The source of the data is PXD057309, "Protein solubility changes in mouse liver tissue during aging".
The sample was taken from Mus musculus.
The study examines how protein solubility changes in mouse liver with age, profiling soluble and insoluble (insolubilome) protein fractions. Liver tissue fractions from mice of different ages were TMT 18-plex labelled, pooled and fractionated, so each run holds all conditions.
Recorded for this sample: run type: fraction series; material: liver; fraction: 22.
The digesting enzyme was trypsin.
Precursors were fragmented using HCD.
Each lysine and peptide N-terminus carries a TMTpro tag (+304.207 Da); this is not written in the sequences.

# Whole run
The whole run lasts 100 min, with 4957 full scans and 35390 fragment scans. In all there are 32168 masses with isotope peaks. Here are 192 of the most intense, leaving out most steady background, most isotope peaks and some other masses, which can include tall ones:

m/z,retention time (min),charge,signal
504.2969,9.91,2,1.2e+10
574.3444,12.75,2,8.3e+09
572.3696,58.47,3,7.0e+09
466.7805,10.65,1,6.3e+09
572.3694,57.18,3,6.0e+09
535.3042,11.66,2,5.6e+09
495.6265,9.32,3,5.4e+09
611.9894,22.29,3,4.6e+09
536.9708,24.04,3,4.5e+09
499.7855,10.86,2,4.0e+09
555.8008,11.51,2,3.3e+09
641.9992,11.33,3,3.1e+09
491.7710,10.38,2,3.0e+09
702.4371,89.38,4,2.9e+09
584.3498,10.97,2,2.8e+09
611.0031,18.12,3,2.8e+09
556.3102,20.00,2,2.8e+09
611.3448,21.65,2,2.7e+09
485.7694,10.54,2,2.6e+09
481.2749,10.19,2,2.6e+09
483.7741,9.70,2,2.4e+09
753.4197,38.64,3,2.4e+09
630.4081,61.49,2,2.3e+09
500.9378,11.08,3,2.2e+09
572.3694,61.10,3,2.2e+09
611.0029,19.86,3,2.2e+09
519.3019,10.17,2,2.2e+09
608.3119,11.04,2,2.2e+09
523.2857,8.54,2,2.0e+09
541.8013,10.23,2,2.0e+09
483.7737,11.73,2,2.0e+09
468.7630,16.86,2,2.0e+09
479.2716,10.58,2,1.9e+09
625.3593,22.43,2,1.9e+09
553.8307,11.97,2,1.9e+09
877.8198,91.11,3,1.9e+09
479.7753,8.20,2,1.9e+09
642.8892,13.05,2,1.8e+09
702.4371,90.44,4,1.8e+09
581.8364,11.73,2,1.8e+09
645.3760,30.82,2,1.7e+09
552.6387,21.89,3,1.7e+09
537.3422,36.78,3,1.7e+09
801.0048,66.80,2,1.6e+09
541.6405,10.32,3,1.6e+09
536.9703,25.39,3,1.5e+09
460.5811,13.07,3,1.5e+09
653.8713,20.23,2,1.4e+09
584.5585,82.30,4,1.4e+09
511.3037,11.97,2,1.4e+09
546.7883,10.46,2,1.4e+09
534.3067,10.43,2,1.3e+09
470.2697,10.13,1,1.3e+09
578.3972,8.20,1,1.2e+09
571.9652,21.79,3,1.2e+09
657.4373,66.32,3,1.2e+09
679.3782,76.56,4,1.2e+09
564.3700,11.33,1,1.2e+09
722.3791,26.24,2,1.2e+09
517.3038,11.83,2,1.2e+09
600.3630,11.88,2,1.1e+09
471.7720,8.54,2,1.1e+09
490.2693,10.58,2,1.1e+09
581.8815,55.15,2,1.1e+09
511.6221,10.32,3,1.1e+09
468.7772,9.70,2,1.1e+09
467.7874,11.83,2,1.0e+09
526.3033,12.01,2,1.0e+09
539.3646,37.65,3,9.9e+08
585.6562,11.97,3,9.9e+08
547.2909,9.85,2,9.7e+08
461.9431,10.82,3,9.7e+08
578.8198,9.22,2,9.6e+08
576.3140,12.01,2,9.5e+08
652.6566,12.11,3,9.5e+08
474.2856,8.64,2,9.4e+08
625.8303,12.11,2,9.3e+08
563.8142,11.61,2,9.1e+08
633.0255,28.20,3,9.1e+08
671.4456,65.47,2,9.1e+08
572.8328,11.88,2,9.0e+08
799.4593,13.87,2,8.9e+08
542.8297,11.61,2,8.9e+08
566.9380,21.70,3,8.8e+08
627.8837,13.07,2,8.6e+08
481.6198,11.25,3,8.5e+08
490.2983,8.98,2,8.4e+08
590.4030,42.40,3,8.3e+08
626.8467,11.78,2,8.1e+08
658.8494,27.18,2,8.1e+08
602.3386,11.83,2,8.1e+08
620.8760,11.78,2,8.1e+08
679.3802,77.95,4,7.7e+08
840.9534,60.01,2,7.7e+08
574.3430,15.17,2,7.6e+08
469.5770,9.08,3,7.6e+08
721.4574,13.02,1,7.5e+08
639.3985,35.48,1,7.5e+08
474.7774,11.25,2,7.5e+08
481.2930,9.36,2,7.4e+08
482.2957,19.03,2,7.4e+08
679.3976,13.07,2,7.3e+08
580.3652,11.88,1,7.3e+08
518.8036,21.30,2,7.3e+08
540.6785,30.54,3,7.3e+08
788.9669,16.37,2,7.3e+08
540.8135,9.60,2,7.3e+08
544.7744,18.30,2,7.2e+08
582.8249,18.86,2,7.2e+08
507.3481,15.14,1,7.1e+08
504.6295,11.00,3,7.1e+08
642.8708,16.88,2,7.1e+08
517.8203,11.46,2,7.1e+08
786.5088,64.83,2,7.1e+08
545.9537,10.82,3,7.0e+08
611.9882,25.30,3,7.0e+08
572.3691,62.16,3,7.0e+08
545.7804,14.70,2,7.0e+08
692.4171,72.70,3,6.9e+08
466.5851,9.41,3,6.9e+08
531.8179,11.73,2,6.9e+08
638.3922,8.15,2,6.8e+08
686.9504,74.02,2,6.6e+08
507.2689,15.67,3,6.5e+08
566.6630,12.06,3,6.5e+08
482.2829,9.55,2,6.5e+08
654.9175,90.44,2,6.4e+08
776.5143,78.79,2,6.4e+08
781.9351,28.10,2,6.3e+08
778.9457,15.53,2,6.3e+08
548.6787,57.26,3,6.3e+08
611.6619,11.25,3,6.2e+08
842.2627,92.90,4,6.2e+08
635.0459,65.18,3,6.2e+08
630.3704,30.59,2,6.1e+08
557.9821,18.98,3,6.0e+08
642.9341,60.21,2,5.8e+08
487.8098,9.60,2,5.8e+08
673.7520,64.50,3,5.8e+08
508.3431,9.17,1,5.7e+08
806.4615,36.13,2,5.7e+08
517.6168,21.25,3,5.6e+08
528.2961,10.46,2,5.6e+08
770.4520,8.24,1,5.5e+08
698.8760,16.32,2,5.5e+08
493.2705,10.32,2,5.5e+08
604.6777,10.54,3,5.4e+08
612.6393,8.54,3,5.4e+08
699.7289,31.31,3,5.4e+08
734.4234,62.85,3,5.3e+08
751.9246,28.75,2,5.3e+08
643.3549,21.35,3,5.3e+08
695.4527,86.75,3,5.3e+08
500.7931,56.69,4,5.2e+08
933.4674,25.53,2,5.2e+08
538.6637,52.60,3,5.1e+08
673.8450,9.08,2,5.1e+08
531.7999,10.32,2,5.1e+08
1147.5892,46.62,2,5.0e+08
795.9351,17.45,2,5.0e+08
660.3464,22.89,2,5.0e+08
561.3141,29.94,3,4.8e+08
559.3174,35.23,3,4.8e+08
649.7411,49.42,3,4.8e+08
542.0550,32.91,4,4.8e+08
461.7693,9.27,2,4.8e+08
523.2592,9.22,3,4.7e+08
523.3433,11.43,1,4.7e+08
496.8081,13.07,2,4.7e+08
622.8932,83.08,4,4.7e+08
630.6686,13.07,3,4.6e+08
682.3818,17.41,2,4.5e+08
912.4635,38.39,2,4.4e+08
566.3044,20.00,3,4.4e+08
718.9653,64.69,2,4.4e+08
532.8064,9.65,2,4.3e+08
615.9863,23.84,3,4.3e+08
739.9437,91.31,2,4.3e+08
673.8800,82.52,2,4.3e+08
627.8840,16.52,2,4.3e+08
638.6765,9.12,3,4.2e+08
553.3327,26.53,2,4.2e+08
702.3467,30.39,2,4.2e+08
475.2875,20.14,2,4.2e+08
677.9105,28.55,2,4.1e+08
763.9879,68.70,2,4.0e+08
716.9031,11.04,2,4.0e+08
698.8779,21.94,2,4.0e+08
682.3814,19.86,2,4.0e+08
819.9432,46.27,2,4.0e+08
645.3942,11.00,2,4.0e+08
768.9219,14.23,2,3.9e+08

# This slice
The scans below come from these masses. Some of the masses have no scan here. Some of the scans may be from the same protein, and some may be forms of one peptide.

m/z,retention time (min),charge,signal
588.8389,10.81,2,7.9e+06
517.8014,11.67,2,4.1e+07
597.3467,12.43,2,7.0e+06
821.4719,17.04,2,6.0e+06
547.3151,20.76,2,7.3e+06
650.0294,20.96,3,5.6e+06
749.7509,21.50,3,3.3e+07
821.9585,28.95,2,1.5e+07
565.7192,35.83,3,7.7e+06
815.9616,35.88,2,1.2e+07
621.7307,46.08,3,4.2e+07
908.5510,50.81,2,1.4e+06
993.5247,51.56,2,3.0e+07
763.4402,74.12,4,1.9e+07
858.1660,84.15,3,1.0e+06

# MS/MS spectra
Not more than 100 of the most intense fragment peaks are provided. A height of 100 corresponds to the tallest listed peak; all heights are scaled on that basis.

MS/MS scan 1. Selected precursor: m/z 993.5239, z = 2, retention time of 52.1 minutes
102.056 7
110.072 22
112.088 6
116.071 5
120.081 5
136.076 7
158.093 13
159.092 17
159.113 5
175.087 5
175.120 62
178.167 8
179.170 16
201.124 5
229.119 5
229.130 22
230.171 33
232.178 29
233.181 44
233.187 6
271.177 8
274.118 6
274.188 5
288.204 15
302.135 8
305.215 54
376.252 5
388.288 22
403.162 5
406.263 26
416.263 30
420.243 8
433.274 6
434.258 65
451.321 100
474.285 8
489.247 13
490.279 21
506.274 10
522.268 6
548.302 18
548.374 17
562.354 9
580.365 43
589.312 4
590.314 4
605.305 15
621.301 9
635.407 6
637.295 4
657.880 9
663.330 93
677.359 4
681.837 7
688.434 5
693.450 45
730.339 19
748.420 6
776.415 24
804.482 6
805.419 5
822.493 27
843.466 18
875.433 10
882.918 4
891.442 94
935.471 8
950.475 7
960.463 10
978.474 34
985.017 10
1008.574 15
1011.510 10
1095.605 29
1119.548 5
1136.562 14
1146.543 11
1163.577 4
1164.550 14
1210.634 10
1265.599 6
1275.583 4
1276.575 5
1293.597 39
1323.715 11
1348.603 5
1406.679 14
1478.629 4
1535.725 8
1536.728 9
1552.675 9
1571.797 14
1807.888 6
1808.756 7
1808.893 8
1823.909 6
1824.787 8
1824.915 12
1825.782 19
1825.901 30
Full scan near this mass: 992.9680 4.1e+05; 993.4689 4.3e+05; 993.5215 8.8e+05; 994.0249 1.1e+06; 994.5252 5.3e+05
Rank 1: ENDLDSWELEK
Reliability: 99%
Could also be: none
From: C2 domain-containing protein 2 (C2cd2, E9Q3C1)
Explained peaks: y(1) (451.321) | y(2) (580.365) | y(3) (693.450) | y(4) (822.493) | y(5) (1008.574) | y(6) (1095.605) | y(7) (1210.634) | y(8) (1323.715) | b(1) (434.258) | b(2) (548.302) | b(3) (663.330) | b(4) (776.415) | b(5) (891.442) | b(6) (978.474) | b(7) (1164.550) | b(8) (1293.597) | b(9) (1406.679) | b(10) (1535.725) | y(2)-H2O (562.354) | y(4)-H2O (804.482) | b(6)-H2O (960.463) | b(7)-H2O (1146.543) | b(8)-H2O (1275.583) | b(8)-NH3 (1276.575) | a(1) (406.263) | a(4) (748.420) | a(6) (950.475) | a(7) (1136.562) | a(8) (1265.599) | p-NH3^2+ (985.017) | internal DL-CO (201.124) | internal DL (229.119) | internal SW (274.118) | internal SWE (403.162) | Imm-E (102.056) | Imm-W (159.092) | whole tag (305.215) | b(10) iso1 (1536.728)

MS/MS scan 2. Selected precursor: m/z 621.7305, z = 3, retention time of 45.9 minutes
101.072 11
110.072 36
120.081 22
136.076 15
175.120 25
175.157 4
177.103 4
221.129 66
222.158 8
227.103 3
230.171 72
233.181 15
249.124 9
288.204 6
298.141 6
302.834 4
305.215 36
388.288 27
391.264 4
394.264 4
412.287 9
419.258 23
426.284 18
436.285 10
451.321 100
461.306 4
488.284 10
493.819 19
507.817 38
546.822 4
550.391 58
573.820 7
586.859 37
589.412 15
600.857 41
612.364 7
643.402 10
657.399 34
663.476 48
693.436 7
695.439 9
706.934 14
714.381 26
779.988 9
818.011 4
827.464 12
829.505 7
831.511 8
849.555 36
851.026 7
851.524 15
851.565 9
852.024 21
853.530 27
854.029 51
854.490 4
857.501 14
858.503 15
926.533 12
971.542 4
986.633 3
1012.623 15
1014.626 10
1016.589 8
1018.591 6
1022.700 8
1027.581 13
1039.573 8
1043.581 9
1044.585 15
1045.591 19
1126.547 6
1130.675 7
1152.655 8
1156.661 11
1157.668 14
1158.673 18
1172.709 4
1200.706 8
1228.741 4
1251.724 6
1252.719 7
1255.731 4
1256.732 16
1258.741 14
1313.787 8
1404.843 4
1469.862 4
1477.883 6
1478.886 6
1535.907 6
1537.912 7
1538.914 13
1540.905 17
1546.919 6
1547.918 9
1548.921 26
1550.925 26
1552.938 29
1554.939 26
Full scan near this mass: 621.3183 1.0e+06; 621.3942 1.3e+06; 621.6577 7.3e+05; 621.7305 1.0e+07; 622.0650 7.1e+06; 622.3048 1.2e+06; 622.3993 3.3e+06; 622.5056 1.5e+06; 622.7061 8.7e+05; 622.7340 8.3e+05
Rank 1: NKYWLVK
Reliability: 99%
Could also be: none
From: Procathepsin L (Ctsl, P06797)
Explained peaks: y(1) (451.321) | y(2) (550.391) | y(3) (663.476) | y(4) (849.555) | y(5) (1012.623) | b(1) (419.258) | b(2) (851.565) | b(2)^2+ (426.284) | b(3) (1014.626) | b(3)^2+ (507.817) | b(4) (1200.706) | b(4)^2+ (600.857) | b(5) (1313.787) | b(5)^2+ (657.399) | b(6)^2+ (706.934) | a(1) (391.264) | a(3) (986.633) | a(4) (1172.709) | Imm-Y (136.076) | whole tag (305.215)

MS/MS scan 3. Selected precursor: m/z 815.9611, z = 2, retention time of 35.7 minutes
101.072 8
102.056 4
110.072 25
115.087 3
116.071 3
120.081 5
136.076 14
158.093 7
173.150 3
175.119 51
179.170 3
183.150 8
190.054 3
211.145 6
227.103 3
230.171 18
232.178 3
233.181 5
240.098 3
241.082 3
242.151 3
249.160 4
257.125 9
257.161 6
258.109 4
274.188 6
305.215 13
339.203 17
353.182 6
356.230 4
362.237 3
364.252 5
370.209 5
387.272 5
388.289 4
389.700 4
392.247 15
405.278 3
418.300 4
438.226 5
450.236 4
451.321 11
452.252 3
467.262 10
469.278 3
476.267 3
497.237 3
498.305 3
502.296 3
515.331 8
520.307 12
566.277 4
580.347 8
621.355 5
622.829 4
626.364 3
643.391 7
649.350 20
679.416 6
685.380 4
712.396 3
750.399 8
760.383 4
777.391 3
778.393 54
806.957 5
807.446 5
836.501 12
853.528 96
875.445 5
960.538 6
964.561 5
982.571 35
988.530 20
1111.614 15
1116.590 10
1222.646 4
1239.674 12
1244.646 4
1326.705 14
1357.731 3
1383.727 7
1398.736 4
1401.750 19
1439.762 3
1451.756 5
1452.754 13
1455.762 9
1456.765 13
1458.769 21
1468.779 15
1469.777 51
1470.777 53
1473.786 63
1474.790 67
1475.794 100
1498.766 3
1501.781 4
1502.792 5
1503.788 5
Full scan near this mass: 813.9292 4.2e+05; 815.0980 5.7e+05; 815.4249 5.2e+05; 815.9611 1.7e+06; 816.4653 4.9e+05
Rank 1: SQEEPIQQLVR
Reliability: 99%
Could also be: none
From: Probable RNA polymerase II nuclear localization protein SLC7A6OS (Slc7a6os, Q7TPE5)
Explained peaks: y(1) (175.119) | y(2) (274.188) | y(3) (387.272) | y(4) (515.331) | y(5) (643.391) | y(7) (853.528) | y(8) (982.571) | y(9) (1111.614) | y(10) (1239.674) | b(1) (392.247) | b(2) (520.307) | b(3) (649.350) | b(4) (778.393) | b(5) (875.445) | b(6) (988.530) | b(7) (1116.590) | b(8) (1244.646) | b(9) (1357.731) | y(1)-NH3 (158.093) | y(2)-NH3 (257.161) | y(4)-NH3 (498.305) | y(5)-NH3 (626.364) | y(7)-NH3 (836.501) | y(8)-H2O (964.561) | y(10)-NH3 (1222.646) | b(2)-H2O (502.296) | b(4)-H2O (760.383) | b(10)-NH3 (1439.762) | a(1) (364.252) | a(3) (621.355) | a(4) (750.399) | a(6) (960.538) | p-H2O^2+ (806.957) | p-NH3^2+ (807.446) | internal PIQ (339.203) | internal IQQ (370.209) | internal PIQQ (467.262) | internal QQLV (469.278) | internal PIQQL (580.347) | internal PIQQLV (679.416) | Imm-Q (101.072) | Imm-E (102.056) | whole tag (305.215)

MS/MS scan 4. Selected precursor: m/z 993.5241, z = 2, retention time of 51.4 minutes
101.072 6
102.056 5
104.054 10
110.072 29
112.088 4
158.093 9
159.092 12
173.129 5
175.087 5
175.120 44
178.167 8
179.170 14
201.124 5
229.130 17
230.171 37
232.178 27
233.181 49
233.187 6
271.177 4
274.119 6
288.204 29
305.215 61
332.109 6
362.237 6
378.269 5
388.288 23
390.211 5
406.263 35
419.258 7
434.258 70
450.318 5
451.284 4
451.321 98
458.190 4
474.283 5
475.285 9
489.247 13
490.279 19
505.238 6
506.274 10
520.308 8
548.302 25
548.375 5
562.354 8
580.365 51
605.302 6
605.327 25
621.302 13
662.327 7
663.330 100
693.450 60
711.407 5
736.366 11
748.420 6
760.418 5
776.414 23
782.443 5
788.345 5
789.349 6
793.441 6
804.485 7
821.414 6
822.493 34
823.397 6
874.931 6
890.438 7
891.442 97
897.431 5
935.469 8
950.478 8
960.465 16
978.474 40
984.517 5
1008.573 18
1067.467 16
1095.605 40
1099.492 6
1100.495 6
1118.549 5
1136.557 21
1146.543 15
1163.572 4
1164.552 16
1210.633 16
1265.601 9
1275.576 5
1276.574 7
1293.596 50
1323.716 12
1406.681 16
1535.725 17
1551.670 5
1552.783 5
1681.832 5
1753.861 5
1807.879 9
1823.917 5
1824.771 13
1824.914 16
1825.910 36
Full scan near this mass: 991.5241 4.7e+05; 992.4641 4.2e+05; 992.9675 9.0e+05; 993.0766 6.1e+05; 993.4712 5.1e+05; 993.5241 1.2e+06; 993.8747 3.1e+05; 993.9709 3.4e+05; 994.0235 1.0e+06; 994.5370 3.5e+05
Same precursor as scan 1. The peaks in common include that scan's y(1), y(2), y(3), y(4), y(5), y(6), y(7) and y(8).
Rank 1: ENDLDSWELEK
Reliability: 99%
Could also be: none
From: C2 domain-containing protein 2 (C2cd2, E9Q3C1)
Explained peaks: y(1) (451.321) | y(2) (580.365) | y(3) (693.450) | y(4) (822.493) | y(5) (1008.573) | y(6) (1095.605) | y(7) (1210.633) | y(8) (1323.716) | y(10) (1552.783) | b(1) (434.258) | b(2) (548.302) | b(3) (663.330) | b(4) (776.414) | b(5) (891.442) | b(6) (978.474) | b(7) (1164.552) | b(8) (1293.596) | b(9) (1406.681) | b(10) (1535.725) | y(2)-H2O (562.354) | y(4)-H2O (804.485) | b(6)-H2O (960.465) | b(7)-H2O (1146.543) | b(8)-H2O (1275.576) | b(8)-NH3 (1276.574) | a(1) (406.263) | a(2) (520.308) | a(4) (748.420) | a(6) (950.478) | a(7) (1136.557) | a(8) (1265.601) | p-H2O^2+ (984.517) | internal SW (274.119) | internal NDLD (458.190) | Imm-E (102.056) | Imm-W (159.092) | whole tag (305.215)

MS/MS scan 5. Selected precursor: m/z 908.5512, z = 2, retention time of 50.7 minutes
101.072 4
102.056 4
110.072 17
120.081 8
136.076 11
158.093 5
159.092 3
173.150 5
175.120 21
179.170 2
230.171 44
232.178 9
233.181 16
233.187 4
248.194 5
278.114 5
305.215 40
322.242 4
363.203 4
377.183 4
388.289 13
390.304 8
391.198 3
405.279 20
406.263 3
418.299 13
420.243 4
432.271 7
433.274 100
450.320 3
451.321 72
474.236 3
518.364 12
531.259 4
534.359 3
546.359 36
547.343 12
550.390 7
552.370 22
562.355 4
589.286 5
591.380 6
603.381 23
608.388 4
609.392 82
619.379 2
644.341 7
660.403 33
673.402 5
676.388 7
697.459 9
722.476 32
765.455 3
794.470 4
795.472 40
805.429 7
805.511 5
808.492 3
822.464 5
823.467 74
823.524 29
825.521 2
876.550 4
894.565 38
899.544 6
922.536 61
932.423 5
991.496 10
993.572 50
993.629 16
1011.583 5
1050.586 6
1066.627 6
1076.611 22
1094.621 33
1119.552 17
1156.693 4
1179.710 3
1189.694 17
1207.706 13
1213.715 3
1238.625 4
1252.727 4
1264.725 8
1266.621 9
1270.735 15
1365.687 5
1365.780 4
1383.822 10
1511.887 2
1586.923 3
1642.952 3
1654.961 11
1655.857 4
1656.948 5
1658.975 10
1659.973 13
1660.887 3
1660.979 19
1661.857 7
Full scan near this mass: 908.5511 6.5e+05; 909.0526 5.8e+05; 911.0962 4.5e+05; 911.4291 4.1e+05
Rank 1: QLGGYVATIGTK
Reliability: 99%
Could also be: none
From: Regucalcin (Rgn, Q64374)
Explained peaks: y(1) (451.321) | y(2) (552.370) | y(3) (609.392) | y(4) (722.476) | y(5) (823.524) | y(6) (894.565) | y(7) (993.629) | y(8) (1156.693) | y(9) (1213.715) | y(10) (1270.735) | y(11) (1383.822) | b(1) (433.274) | b(2) (546.359) | b(3) (603.381) | b(4) (660.403) | b(5) (823.467) | b(6) (922.536) | b(7) (993.572) | b(8) (1094.621) | b(9) (1207.706) | b(10) (1264.725) | b(11) (1365.780) | y(2)-H2O (534.359) | y(3)-H2O (591.380) | y(5)-H2O (805.511) | y(6)-H2O (876.550) | y(10)-H2O (1252.727) | b(8)-H2O (1076.611) | b(9)-H2O (1189.694) | a(1) (405.279) | a(2) (518.364) | a(5) (795.472) | a(8) (1066.627) | a(9) (1179.710) | p-H2O^2+ (899.544) | internal GGY (278.114) | internal GGYV (377.183) | internal LGGY (391.198) | Imm-Q (101.072) | Imm-Y (136.076) | whole tag (305.215)

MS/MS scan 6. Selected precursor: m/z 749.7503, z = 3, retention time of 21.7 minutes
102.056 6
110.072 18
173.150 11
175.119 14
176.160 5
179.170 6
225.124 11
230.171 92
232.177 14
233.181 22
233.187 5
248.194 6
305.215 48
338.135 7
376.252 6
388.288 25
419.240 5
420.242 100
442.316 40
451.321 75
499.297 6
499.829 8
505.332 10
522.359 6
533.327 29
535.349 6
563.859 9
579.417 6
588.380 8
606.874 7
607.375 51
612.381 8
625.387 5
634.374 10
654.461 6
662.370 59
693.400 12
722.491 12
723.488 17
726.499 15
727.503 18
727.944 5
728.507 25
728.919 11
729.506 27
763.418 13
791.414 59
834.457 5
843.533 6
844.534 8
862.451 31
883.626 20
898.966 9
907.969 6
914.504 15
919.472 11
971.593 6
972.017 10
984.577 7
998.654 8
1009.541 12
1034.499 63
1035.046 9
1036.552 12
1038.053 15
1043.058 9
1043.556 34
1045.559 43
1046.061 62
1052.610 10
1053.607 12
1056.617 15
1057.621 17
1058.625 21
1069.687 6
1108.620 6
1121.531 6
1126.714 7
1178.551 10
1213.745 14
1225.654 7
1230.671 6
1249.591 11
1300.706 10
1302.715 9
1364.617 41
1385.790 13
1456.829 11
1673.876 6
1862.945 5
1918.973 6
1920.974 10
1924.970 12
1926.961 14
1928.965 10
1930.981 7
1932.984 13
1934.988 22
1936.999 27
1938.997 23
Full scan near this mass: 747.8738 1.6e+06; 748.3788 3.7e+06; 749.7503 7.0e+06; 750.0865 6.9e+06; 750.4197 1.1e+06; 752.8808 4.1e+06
Rank 1: DLEEAGDSGADKK
Reliability: 99%
Could also be: none
From: Golgi-specific brefeldin A-resistance guanine nucleotide exchange factor 1 (Gbf1, Q6DFZ1)
Explained peaks: y(1) (451.321) | y(2) (883.626) | y(2)^2+ (442.316) | y(3) (998.654) | y(3)^2+ (499.829) | y(4) (1069.687) | y(4)^2+ (535.349) | y(5) (1126.714) | y(5)^2+ (563.859) | y(6) (1213.745) | y(6)^2+ (607.375) | y(8) (1385.790) | y(8)^2+ (693.400) | y(9) (1456.829) | y(9)^2+ (728.919) | y(12)^2+ (914.504) | b(1) (420.242) | b(2) (533.327) | b(3) (662.370) | b(4) (791.414) | b(5) (862.451) | b(6) (919.472) | b(7) (1034.499) | b(8) (1121.531) | b(9) (1178.551) | b(10) (1249.591) | b(11) (1364.617) | b(12)^2+ (898.966) | a(2) (505.332) | a(3) (634.374) | a(4) (763.418) | a(5) (834.457) | Imm-E (102.056) | whole tag (305.215)

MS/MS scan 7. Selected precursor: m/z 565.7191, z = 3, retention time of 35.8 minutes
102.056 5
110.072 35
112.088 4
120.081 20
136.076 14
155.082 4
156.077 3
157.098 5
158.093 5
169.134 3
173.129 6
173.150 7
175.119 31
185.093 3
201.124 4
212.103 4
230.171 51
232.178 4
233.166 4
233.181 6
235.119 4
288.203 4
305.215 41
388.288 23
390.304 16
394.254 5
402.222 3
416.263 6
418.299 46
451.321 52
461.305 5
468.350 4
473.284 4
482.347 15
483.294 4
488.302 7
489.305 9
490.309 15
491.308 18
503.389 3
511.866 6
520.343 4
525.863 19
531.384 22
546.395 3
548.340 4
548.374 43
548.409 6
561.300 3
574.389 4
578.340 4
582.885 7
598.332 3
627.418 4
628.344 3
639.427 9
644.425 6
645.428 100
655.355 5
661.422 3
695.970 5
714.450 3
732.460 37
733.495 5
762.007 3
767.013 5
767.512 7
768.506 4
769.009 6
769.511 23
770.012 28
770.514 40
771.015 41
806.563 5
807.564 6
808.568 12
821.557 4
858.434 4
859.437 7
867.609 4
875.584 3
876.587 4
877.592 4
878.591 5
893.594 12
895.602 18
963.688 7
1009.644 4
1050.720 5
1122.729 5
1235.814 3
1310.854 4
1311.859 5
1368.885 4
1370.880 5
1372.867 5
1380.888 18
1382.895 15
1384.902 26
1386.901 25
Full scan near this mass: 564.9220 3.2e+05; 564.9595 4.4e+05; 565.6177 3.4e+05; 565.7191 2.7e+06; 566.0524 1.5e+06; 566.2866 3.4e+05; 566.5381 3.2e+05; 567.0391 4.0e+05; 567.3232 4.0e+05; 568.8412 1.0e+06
Rank 1: LLKSPPK
Reliability: 99%
Could also be: none
From: Interferon-induced, double-stranded RNA-activated protein kinase (Eif2ak2, Q03963)
Explained peaks: y(1) (451.321) | y(2) (548.374) | y(3) (645.428) | y(4) (732.460) | y(5)^2+ (582.885) | y(6)^2+ (639.427) | b(1) (418.299) | b(2) (531.384) | b(3) (963.688) | b(3)^2+ (482.347) | b(4) (1050.720) | b(4)^2+ (525.863) | b(5)^2+ (574.389) | y(3)-H2O (627.418) | y(4)-H2O (714.450) | a(1) (390.304) | a(2) (503.389) | whole tag (305.215)

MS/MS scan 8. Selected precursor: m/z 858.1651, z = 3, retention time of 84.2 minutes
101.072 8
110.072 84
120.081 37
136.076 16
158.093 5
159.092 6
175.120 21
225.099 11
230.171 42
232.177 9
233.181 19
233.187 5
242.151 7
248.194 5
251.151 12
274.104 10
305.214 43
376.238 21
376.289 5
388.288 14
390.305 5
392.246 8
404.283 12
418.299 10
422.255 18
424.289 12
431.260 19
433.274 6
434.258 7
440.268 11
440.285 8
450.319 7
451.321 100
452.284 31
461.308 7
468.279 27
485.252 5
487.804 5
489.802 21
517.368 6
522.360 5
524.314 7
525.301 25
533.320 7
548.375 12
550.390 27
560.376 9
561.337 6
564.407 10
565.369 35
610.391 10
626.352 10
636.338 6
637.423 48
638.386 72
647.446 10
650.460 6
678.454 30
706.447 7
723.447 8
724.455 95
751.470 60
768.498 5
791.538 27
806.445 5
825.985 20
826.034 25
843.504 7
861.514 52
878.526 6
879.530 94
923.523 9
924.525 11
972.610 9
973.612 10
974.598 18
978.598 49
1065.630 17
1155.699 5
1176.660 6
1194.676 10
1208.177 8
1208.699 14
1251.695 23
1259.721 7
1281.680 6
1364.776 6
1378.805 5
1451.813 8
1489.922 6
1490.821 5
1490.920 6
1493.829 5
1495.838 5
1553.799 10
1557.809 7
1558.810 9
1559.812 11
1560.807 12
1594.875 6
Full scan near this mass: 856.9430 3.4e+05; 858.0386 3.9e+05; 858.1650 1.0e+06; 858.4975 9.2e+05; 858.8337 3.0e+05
Rank 1: YGLLQVSEGLSFLHSSVK
Reliability: 99%
Could also be: none
From: SCY1-like protein 2 (Scyl2, Q8CFE4)
Explained peaks: y(1) (451.321) | y(2) (550.390) | y(3) (637.423) | y(4) (724.455) | y(5) (861.514) | y(5)^2+ (431.260) | y(6) (974.598) | y(6)^2+ (487.804) | y(7)^2+ (561.337) | y(8) (1208.699) | y(10) (1378.805) | y(12) (1594.875) | b(1) (468.279) | b(2) (525.301) | b(3) (638.386) | b(4) (751.470) | b(5) (879.530) | b(6) (978.598) | b(7) (1065.630) | b(8) (1194.676) | b(9) (1251.695) | b(10) (1364.776) | b(11) (1451.813) | y(4)-H2O (706.447) | y(5)-H2O (843.504) | y(5)-H2O^2+ (422.255) | y(11)-NH3 (1490.821) | b(8)-H2O (1176.660) | a(1) (440.285) | a(3) (610.391) | internal HS (225.099) | internal LQ (242.151) | internal LH (251.151) | internal SEG (274.104) | internal SFLH (485.252) | Imm-Q (101.072) | Imm-H (110.072) | Imm-F (120.081) | Imm-Y (136.076) | whole tag (305.214)

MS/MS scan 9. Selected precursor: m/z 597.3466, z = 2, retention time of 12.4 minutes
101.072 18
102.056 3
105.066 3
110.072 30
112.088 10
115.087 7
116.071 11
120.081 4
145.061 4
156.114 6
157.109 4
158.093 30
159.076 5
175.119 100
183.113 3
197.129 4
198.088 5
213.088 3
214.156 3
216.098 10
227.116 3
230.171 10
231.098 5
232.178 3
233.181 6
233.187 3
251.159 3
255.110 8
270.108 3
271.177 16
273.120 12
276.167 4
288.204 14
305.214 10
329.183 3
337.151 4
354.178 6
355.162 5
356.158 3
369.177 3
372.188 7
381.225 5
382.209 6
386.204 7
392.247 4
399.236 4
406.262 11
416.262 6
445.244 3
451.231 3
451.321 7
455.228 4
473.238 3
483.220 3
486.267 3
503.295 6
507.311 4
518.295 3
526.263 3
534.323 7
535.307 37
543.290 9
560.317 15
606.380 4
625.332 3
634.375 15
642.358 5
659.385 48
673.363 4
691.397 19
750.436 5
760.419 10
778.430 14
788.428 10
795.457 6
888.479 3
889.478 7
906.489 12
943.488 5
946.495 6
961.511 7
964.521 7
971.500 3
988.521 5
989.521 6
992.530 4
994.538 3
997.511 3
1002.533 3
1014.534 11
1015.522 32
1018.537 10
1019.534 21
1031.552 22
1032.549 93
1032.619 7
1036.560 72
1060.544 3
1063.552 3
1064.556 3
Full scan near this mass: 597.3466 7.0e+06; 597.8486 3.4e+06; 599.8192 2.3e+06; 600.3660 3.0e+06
Rank 1: TEVGSQLR
Reliability: 99%
Could also be: none
From: Vascular cell adhesion protein 1 (Vcam1, P29533)
Explained peaks: y(1) (175.119) | y(2) (288.204) | y(3) (416.262) | y(4) (503.295) | y(5) (560.317) | y(6) (659.385) | y(7) (788.428) | b(1) (406.262) | b(2) (535.307) | b(3) (634.375) | b(4) (691.397) | b(5) (778.430) | b(6) (906.489) | y(1)-H2O (157.109) | y(1)-NH3 (158.093) | y(2)-NH3 (271.177) | y(3)-NH3 (399.236) | y(4)-NH3 (486.267) | y(5)-NH3 (543.290) | y(6)-NH3 (642.358) | y(7)-NH3^2+ (386.204) | b(5)-H2O (760.419) | b(6)-H2O (888.479) | a(2) (507.311) | a(3) (606.380) | a(5) (750.436) | internal GSQ-H2O (255.110) | internal GSQ (273.120) | internal SQL (329.183) | internal VGSQ (372.188) | Imm-Q (101.072) | Imm-E (102.056) | Imm-R-NH3 (112.088) | whole tag (305.214)

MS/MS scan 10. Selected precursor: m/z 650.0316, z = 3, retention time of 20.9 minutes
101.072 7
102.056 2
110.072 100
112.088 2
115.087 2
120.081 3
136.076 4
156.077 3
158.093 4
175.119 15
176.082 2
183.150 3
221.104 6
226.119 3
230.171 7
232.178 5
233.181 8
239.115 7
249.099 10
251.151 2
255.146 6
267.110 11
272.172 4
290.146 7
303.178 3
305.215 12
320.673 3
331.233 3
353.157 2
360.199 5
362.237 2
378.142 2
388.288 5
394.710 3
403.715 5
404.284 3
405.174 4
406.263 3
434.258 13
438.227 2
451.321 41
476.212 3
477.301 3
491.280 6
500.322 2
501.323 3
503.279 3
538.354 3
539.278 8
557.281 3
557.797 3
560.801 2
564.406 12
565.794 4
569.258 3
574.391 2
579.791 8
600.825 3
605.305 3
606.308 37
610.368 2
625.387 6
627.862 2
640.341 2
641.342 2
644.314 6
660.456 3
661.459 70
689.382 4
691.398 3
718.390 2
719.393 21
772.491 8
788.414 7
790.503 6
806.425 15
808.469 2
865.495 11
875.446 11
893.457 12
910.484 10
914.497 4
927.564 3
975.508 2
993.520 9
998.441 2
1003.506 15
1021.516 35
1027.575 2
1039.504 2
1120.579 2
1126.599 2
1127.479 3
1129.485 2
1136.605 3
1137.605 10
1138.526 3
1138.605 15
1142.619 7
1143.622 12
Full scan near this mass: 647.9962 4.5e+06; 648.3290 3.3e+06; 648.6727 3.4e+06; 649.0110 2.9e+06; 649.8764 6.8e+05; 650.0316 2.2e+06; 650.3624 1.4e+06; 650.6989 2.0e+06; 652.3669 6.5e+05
Rank 1: GEDLSSQHEPLK
Reliability: 99%
Could also be: none
From: Solute carrier organic anion transporter family member 2B1 (Slco2b1, Q8BXB6)
Explained peaks: y(1) (451.321) | y(2) (564.406) | y(3) (661.459) | y(3)^2+ (331.233) | y(4) (790.503) | y(5) (927.564) | b(1) (362.237) | b(2) (491.280) | b(3) (606.308) | b(4) (719.393) | b(5) (806.425) | b(6) (893.457) | b(7) (1021.516) | b(8)^2+ (579.791) | b(9)^2+ (644.314) | y(4)-H2O (772.491) | b(5)-H2O (788.414) | b(6)-H2O (875.446) | b(7)-H2O (1003.506) | a(4) (691.398) | a(7) (993.520) | internal HE-CO (239.115) | internal HE-H2O (249.099) | internal HE (267.110) | internal SQH (353.157) | Imm-Q (101.072) | Imm-E (102.056) | Imm-H (110.072) | whole tag (305.215)

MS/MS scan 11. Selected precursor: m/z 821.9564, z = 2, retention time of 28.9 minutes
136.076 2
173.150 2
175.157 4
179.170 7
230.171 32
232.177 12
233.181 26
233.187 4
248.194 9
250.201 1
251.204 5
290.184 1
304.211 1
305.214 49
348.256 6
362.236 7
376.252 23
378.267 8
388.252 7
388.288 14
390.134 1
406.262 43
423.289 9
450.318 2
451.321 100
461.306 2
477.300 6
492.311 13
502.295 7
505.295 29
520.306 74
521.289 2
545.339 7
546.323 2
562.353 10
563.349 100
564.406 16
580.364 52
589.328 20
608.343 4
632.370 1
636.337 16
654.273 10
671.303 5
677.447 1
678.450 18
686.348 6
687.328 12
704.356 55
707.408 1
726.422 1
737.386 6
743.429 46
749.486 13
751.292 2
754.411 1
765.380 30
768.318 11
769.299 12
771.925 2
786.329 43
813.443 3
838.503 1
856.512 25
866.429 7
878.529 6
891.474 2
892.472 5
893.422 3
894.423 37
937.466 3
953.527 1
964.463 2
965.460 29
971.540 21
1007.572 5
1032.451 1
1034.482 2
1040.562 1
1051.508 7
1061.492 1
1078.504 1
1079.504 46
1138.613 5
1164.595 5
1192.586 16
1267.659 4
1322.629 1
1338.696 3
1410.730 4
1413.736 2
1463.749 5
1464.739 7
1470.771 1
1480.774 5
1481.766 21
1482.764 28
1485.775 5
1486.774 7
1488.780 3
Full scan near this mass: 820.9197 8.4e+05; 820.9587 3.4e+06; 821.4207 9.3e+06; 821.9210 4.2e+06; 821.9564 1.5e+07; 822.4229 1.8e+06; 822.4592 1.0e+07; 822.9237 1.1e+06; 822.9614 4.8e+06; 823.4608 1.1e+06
Rank 1: AEMEEANIK
Reliability: 99%
Could also be: none
From: Dehydrogenase/reductase SDR family member 7B (Dhrs7b, Q99J47)
Explained peaks: y(1) (451.321) | y(2) (564.406) | y(3) (678.450) | y(4) (749.486) | y(5) (878.529) | y(6) (1007.572) | y(7) (1138.613) | y(8) (1267.659) | b(1) (376.252) | b(2) (505.295) | b(3) (636.337) | b(4) (765.380) | b(5) (894.423) | b(6) (965.460) | b(7) (1079.504) | b(8) (1192.586) | b(7)-H2O (1061.492) | a(1) (348.256) | a(2) (477.300) | a(3) (608.343) | a(4) (737.386) | a(5) (866.429) | a(6) (937.466) | a(7) (1051.508) | a(8) (1164.595) | p-NH3^2+ (813.443) | internal EME (390.134) | whole tag (305.214)

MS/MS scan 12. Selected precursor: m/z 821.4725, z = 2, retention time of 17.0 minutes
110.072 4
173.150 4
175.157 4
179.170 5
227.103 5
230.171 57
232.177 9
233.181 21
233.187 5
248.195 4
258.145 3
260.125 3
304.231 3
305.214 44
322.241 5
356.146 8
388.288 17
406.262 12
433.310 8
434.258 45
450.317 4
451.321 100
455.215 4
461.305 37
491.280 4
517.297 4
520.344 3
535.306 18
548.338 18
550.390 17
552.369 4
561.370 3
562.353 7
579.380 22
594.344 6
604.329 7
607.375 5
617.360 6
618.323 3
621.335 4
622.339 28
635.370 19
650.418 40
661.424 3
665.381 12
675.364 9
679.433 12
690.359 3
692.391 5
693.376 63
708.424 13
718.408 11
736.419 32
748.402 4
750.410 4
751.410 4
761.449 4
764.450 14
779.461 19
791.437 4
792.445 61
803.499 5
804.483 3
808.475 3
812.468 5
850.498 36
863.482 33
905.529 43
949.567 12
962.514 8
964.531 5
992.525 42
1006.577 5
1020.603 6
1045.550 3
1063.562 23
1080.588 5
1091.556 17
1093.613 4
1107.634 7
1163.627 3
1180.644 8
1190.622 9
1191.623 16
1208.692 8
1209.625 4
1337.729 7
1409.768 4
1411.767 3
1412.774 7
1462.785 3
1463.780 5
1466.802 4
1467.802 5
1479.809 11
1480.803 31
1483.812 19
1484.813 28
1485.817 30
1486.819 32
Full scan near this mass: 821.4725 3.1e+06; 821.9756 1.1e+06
Rank 1: ETSAVAEAQK
Reliability: 99%
Could also be: none
From: N-alpha-acetyltransferase 35, NatC auxiliary subunit (Naa35, Q6PHQ8)
Explained peaks: y(1) (451.321) | y(2) (579.380) | y(3) (650.418) | y(4) (779.461) | y(5) (850.498) | y(6) (949.567) | y(7) (1020.603) | y(8) (1107.634) | y(9) (1208.692) | b(1) (434.258) | b(2) (535.306) | b(3) (622.339) | b(4) (693.376) | b(5) (792.445) | b(6) (863.482) | b(7) (992.525) | b(8) (1063.562) | b(9) (1191.623) | y(1)-H2O (433.310) | y(2)-H2O (561.370) | y(2)-NH3 (562.353) | y(4)-H2O (761.449) | b(2)-H2O (517.297) | b(3)-H2O (604.329) | b(4)-H2O (675.364) | b(8)-H2O (1045.550) | a(1) (406.262) | a(3) (594.344) | a(4) (665.381) | a(5) (764.450) | a(7) (964.531) | a(9) (1163.627) | p-H2O^2+ (812.468) | internal SAV (258.145) | internal TSA (260.125) | whole tag (305.214)

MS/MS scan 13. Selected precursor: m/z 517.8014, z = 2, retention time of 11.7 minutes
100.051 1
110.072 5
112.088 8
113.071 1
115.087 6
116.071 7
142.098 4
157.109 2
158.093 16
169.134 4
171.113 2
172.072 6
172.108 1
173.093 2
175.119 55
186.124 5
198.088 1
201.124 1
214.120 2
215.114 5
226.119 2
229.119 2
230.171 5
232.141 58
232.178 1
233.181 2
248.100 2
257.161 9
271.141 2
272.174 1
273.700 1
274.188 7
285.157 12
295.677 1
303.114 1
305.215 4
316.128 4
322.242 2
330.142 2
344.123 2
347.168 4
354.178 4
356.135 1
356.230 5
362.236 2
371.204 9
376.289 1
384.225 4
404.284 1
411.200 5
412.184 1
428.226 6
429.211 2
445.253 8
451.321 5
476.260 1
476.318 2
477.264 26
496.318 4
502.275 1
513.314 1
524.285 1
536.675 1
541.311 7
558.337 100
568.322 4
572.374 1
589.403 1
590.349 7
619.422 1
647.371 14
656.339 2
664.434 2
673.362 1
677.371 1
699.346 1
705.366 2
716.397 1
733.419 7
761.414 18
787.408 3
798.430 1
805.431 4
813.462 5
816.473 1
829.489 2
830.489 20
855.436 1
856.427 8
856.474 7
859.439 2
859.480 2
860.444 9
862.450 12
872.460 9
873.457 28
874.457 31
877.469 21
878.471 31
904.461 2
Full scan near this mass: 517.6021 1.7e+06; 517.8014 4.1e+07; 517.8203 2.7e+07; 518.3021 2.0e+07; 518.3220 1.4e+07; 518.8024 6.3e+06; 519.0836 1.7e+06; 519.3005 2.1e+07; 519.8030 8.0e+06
Rank 1: GDLGNVR
Reliability: 99%
Could also be: none
From: Copper chaperone for superoxide dismutase (Ccs, Q9WU84)
Explained peaks: y(1) (175.119) | y(2) (274.188) | y(4) (445.253) | y(5) (558.337) | y(6) (673.362) | b(1) (362.236) | b(2) (477.264) | b(3) (590.349) | b(4) (647.371) | b(5) (761.414) | y(1)-H2O (157.109) | y(1)-NH3 (158.093) | y(2)-NH3 (257.161) | y(3)-NH3 (371.204) | y(4)-NH3 (428.226) | y(5)-NH3 (541.311) | y(6)-NH3 (656.339) | a(5) (733.419) | internal GNV (271.141) | internal LGN (285.157) | internal LGNV (384.225) | Imm-R-NH3 (112.088) | whole tag (305.215)

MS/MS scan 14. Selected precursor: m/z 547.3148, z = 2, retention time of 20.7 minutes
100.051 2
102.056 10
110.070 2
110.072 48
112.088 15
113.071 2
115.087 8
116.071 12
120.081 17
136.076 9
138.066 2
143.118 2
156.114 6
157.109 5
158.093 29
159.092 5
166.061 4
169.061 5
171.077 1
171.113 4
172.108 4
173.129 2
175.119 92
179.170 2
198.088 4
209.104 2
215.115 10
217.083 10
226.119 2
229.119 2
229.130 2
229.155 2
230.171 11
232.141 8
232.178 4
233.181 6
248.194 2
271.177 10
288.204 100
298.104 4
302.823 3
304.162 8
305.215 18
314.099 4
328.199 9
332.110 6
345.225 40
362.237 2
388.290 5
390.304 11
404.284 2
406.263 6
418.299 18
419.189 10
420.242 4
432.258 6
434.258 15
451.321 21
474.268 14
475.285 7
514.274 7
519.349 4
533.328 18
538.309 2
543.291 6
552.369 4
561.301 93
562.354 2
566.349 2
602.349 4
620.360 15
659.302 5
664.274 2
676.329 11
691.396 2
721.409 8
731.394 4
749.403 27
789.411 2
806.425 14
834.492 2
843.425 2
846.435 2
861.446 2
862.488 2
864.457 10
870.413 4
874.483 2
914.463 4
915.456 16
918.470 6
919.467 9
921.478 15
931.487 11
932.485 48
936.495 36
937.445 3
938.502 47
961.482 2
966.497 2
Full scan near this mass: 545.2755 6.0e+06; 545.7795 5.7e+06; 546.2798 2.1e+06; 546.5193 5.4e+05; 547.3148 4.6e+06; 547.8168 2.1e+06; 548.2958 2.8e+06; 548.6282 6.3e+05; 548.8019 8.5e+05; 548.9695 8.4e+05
Rank 1: LDSELGR
Reliability: 99%
Could also be: none
From: Gamma-tubulin complex component 2 (Tubgcp2, Q921G8)
Explained peaks: y(1) (175.119) | y(2) (232.141) | y(3) (345.225) | y(4) (474.268) | y(5) (561.301) | y(6) (676.329) | b(1) (418.299) | b(2) (533.328) | b(3) (620.360) | b(4) (749.403) | b(5) (862.488) | y(1)-H2O (157.109) | y(1)-NH3 (158.093) | y(2)-NH3 (215.115) | y(3)-NH3 (328.199) | y(5)-H2O (543.291) | y(6)-NH3 (659.302) | b(3)-H2O (602.349) | b(4)-H2O (731.394) | a(1) (390.304) | a(4) (721.409) | a(5) (834.492) | p-H2O^2+ (538.309) | internal DSE-H2O (314.099) | internal DSE (332.110) | Imm-E (102.056) | Imm-R-NH3 (112.088) | whole tag (305.215)

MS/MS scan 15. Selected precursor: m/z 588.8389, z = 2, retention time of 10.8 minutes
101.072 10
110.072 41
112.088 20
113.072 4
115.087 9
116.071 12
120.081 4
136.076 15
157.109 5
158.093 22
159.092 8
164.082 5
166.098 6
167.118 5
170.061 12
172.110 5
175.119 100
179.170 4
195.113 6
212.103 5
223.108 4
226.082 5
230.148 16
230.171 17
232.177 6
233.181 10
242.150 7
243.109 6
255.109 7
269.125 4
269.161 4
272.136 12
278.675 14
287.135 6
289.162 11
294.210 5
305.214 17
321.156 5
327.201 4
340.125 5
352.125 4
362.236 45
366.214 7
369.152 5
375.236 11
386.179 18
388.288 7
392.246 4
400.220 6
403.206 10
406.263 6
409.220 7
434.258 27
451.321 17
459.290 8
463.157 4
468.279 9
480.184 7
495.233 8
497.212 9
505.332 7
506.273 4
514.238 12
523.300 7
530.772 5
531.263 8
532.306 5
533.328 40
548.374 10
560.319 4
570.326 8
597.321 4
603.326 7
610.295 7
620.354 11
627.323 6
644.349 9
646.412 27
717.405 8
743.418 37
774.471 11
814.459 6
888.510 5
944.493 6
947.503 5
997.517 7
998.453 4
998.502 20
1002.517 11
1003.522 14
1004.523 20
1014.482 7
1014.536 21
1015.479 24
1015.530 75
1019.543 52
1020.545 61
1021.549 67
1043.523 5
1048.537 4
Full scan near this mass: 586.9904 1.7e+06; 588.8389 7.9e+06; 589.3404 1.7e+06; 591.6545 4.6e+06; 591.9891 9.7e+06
Rank 1: EVLQNNR
Reliability: 99%
Could also be: none
From: Protein mono-ADP-ribosyltransferase PARP4 (Parp4, E9PYK3) (or a close relative)
Explained peaks: y(1) (175.119) | y(2) (289.162) | y(3) (403.206) | y(4) (531.263) | y(5) (644.349) | y(6) (743.418) | b(1) (434.258) | b(2) (533.328) | b(3) (646.412) | b(4) (774.471) | b(5) (888.510) | y(1)-H2O (157.109) | y(1)-NH3 (158.093) | y(2)-NH3 (272.136) | y(3)-NH3 (386.179) | y(4)-NH3 (514.238) | y(5)-NH3 (627.323) | a(1) (406.263) | a(2) (505.332) | Imm-Q (101.072) | Imm-R-NH3 (112.088) | whole tag (305.214)

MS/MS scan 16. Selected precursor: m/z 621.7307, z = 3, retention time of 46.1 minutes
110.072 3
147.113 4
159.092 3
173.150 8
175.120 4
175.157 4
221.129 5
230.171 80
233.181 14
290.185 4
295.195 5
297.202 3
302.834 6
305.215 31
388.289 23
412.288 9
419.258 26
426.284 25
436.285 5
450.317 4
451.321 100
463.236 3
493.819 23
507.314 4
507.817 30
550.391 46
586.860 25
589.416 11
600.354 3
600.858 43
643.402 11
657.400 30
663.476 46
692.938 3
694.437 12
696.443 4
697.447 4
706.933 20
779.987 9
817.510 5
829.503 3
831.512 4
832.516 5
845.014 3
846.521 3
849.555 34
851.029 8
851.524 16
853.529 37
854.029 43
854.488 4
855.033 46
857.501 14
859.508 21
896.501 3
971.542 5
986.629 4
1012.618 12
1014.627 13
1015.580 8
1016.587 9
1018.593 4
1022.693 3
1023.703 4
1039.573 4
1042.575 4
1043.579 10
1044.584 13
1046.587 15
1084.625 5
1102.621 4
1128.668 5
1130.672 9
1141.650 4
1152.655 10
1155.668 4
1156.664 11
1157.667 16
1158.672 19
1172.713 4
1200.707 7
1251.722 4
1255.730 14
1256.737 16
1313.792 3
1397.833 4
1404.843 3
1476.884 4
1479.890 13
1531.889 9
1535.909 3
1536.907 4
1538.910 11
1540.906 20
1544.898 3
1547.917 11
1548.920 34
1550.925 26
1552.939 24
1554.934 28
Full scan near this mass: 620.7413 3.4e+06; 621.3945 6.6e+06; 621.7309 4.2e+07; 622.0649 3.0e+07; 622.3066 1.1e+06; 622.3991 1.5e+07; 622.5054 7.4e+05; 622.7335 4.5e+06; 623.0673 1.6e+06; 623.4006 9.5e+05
Same precursor as scan 2 and at about the same time. Recurring here: scan 2's b(5), b(5)^2+, b(6)^2+, y(1), y(2), y(3), y(4) and y(5).
Rank 1: NKYWLVK
Reliability: 99%
Could also be: none
From: Procathepsin L (Ctsl, P06797)
Explained peaks: y(1) (451.321) | y(2) (550.391) | y(3) (663.476) | y(4) (849.555) | y(5) (1012.618) | b(1) (419.258) | b(2)^2+ (426.284) | b(3) (1014.627) | b(3)^2+ (507.817) | b(4) (1200.707) | b(4)^2+ (600.858) | b(5) (1313.792) | b(5)^2+ (657.400) | b(6)^2+ (706.933) | a(3) (986.629) | a(4) (1172.713) | internal YWL (463.236) | Imm-W (159.092) | whole tag (305.215)

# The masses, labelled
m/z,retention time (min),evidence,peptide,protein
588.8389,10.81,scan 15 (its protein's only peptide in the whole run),EVLQNNR,Parp4 (or a close relative) (rests on one peptide)
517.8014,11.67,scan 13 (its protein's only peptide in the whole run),GDLGNVR,Ccs (rests on one peptide)
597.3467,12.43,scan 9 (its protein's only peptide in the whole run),TEVGSQLR,Vcam1 (rests on one peptide)
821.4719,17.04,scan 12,ETSAVAEAQK,Naa35
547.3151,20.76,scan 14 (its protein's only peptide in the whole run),LDSELGR,Tubgcp2 (rests on one peptide)
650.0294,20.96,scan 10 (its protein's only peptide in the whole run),GEDLSSQHEPLK,Slco2b1 (rests on one peptide)
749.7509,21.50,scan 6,DLEEAGDSGADKK,Gbf1
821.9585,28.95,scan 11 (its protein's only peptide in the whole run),AEMEEANIK,Dhrs7b (rests on one peptide)
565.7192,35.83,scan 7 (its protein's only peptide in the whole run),LLKSPPK,Eif2ak2 (rests on one peptide)
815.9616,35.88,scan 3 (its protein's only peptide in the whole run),SQEEPIQQLVR,Slc7a6os (rests on one peptide)
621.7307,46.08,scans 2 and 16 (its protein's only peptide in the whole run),NKYWLVK,Ctsl (rests on one peptide)
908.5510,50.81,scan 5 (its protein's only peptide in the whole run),QLGGYVATIGTK,Rgn (rests on one peptide)
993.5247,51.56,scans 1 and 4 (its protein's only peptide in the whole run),ENDLDSWELEK,C2cd2 (rests on one peptide)
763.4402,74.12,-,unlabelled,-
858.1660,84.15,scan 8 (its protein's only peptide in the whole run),YGLLQVSEGLSFLHSSVK,Scyl2 (rests on one peptide)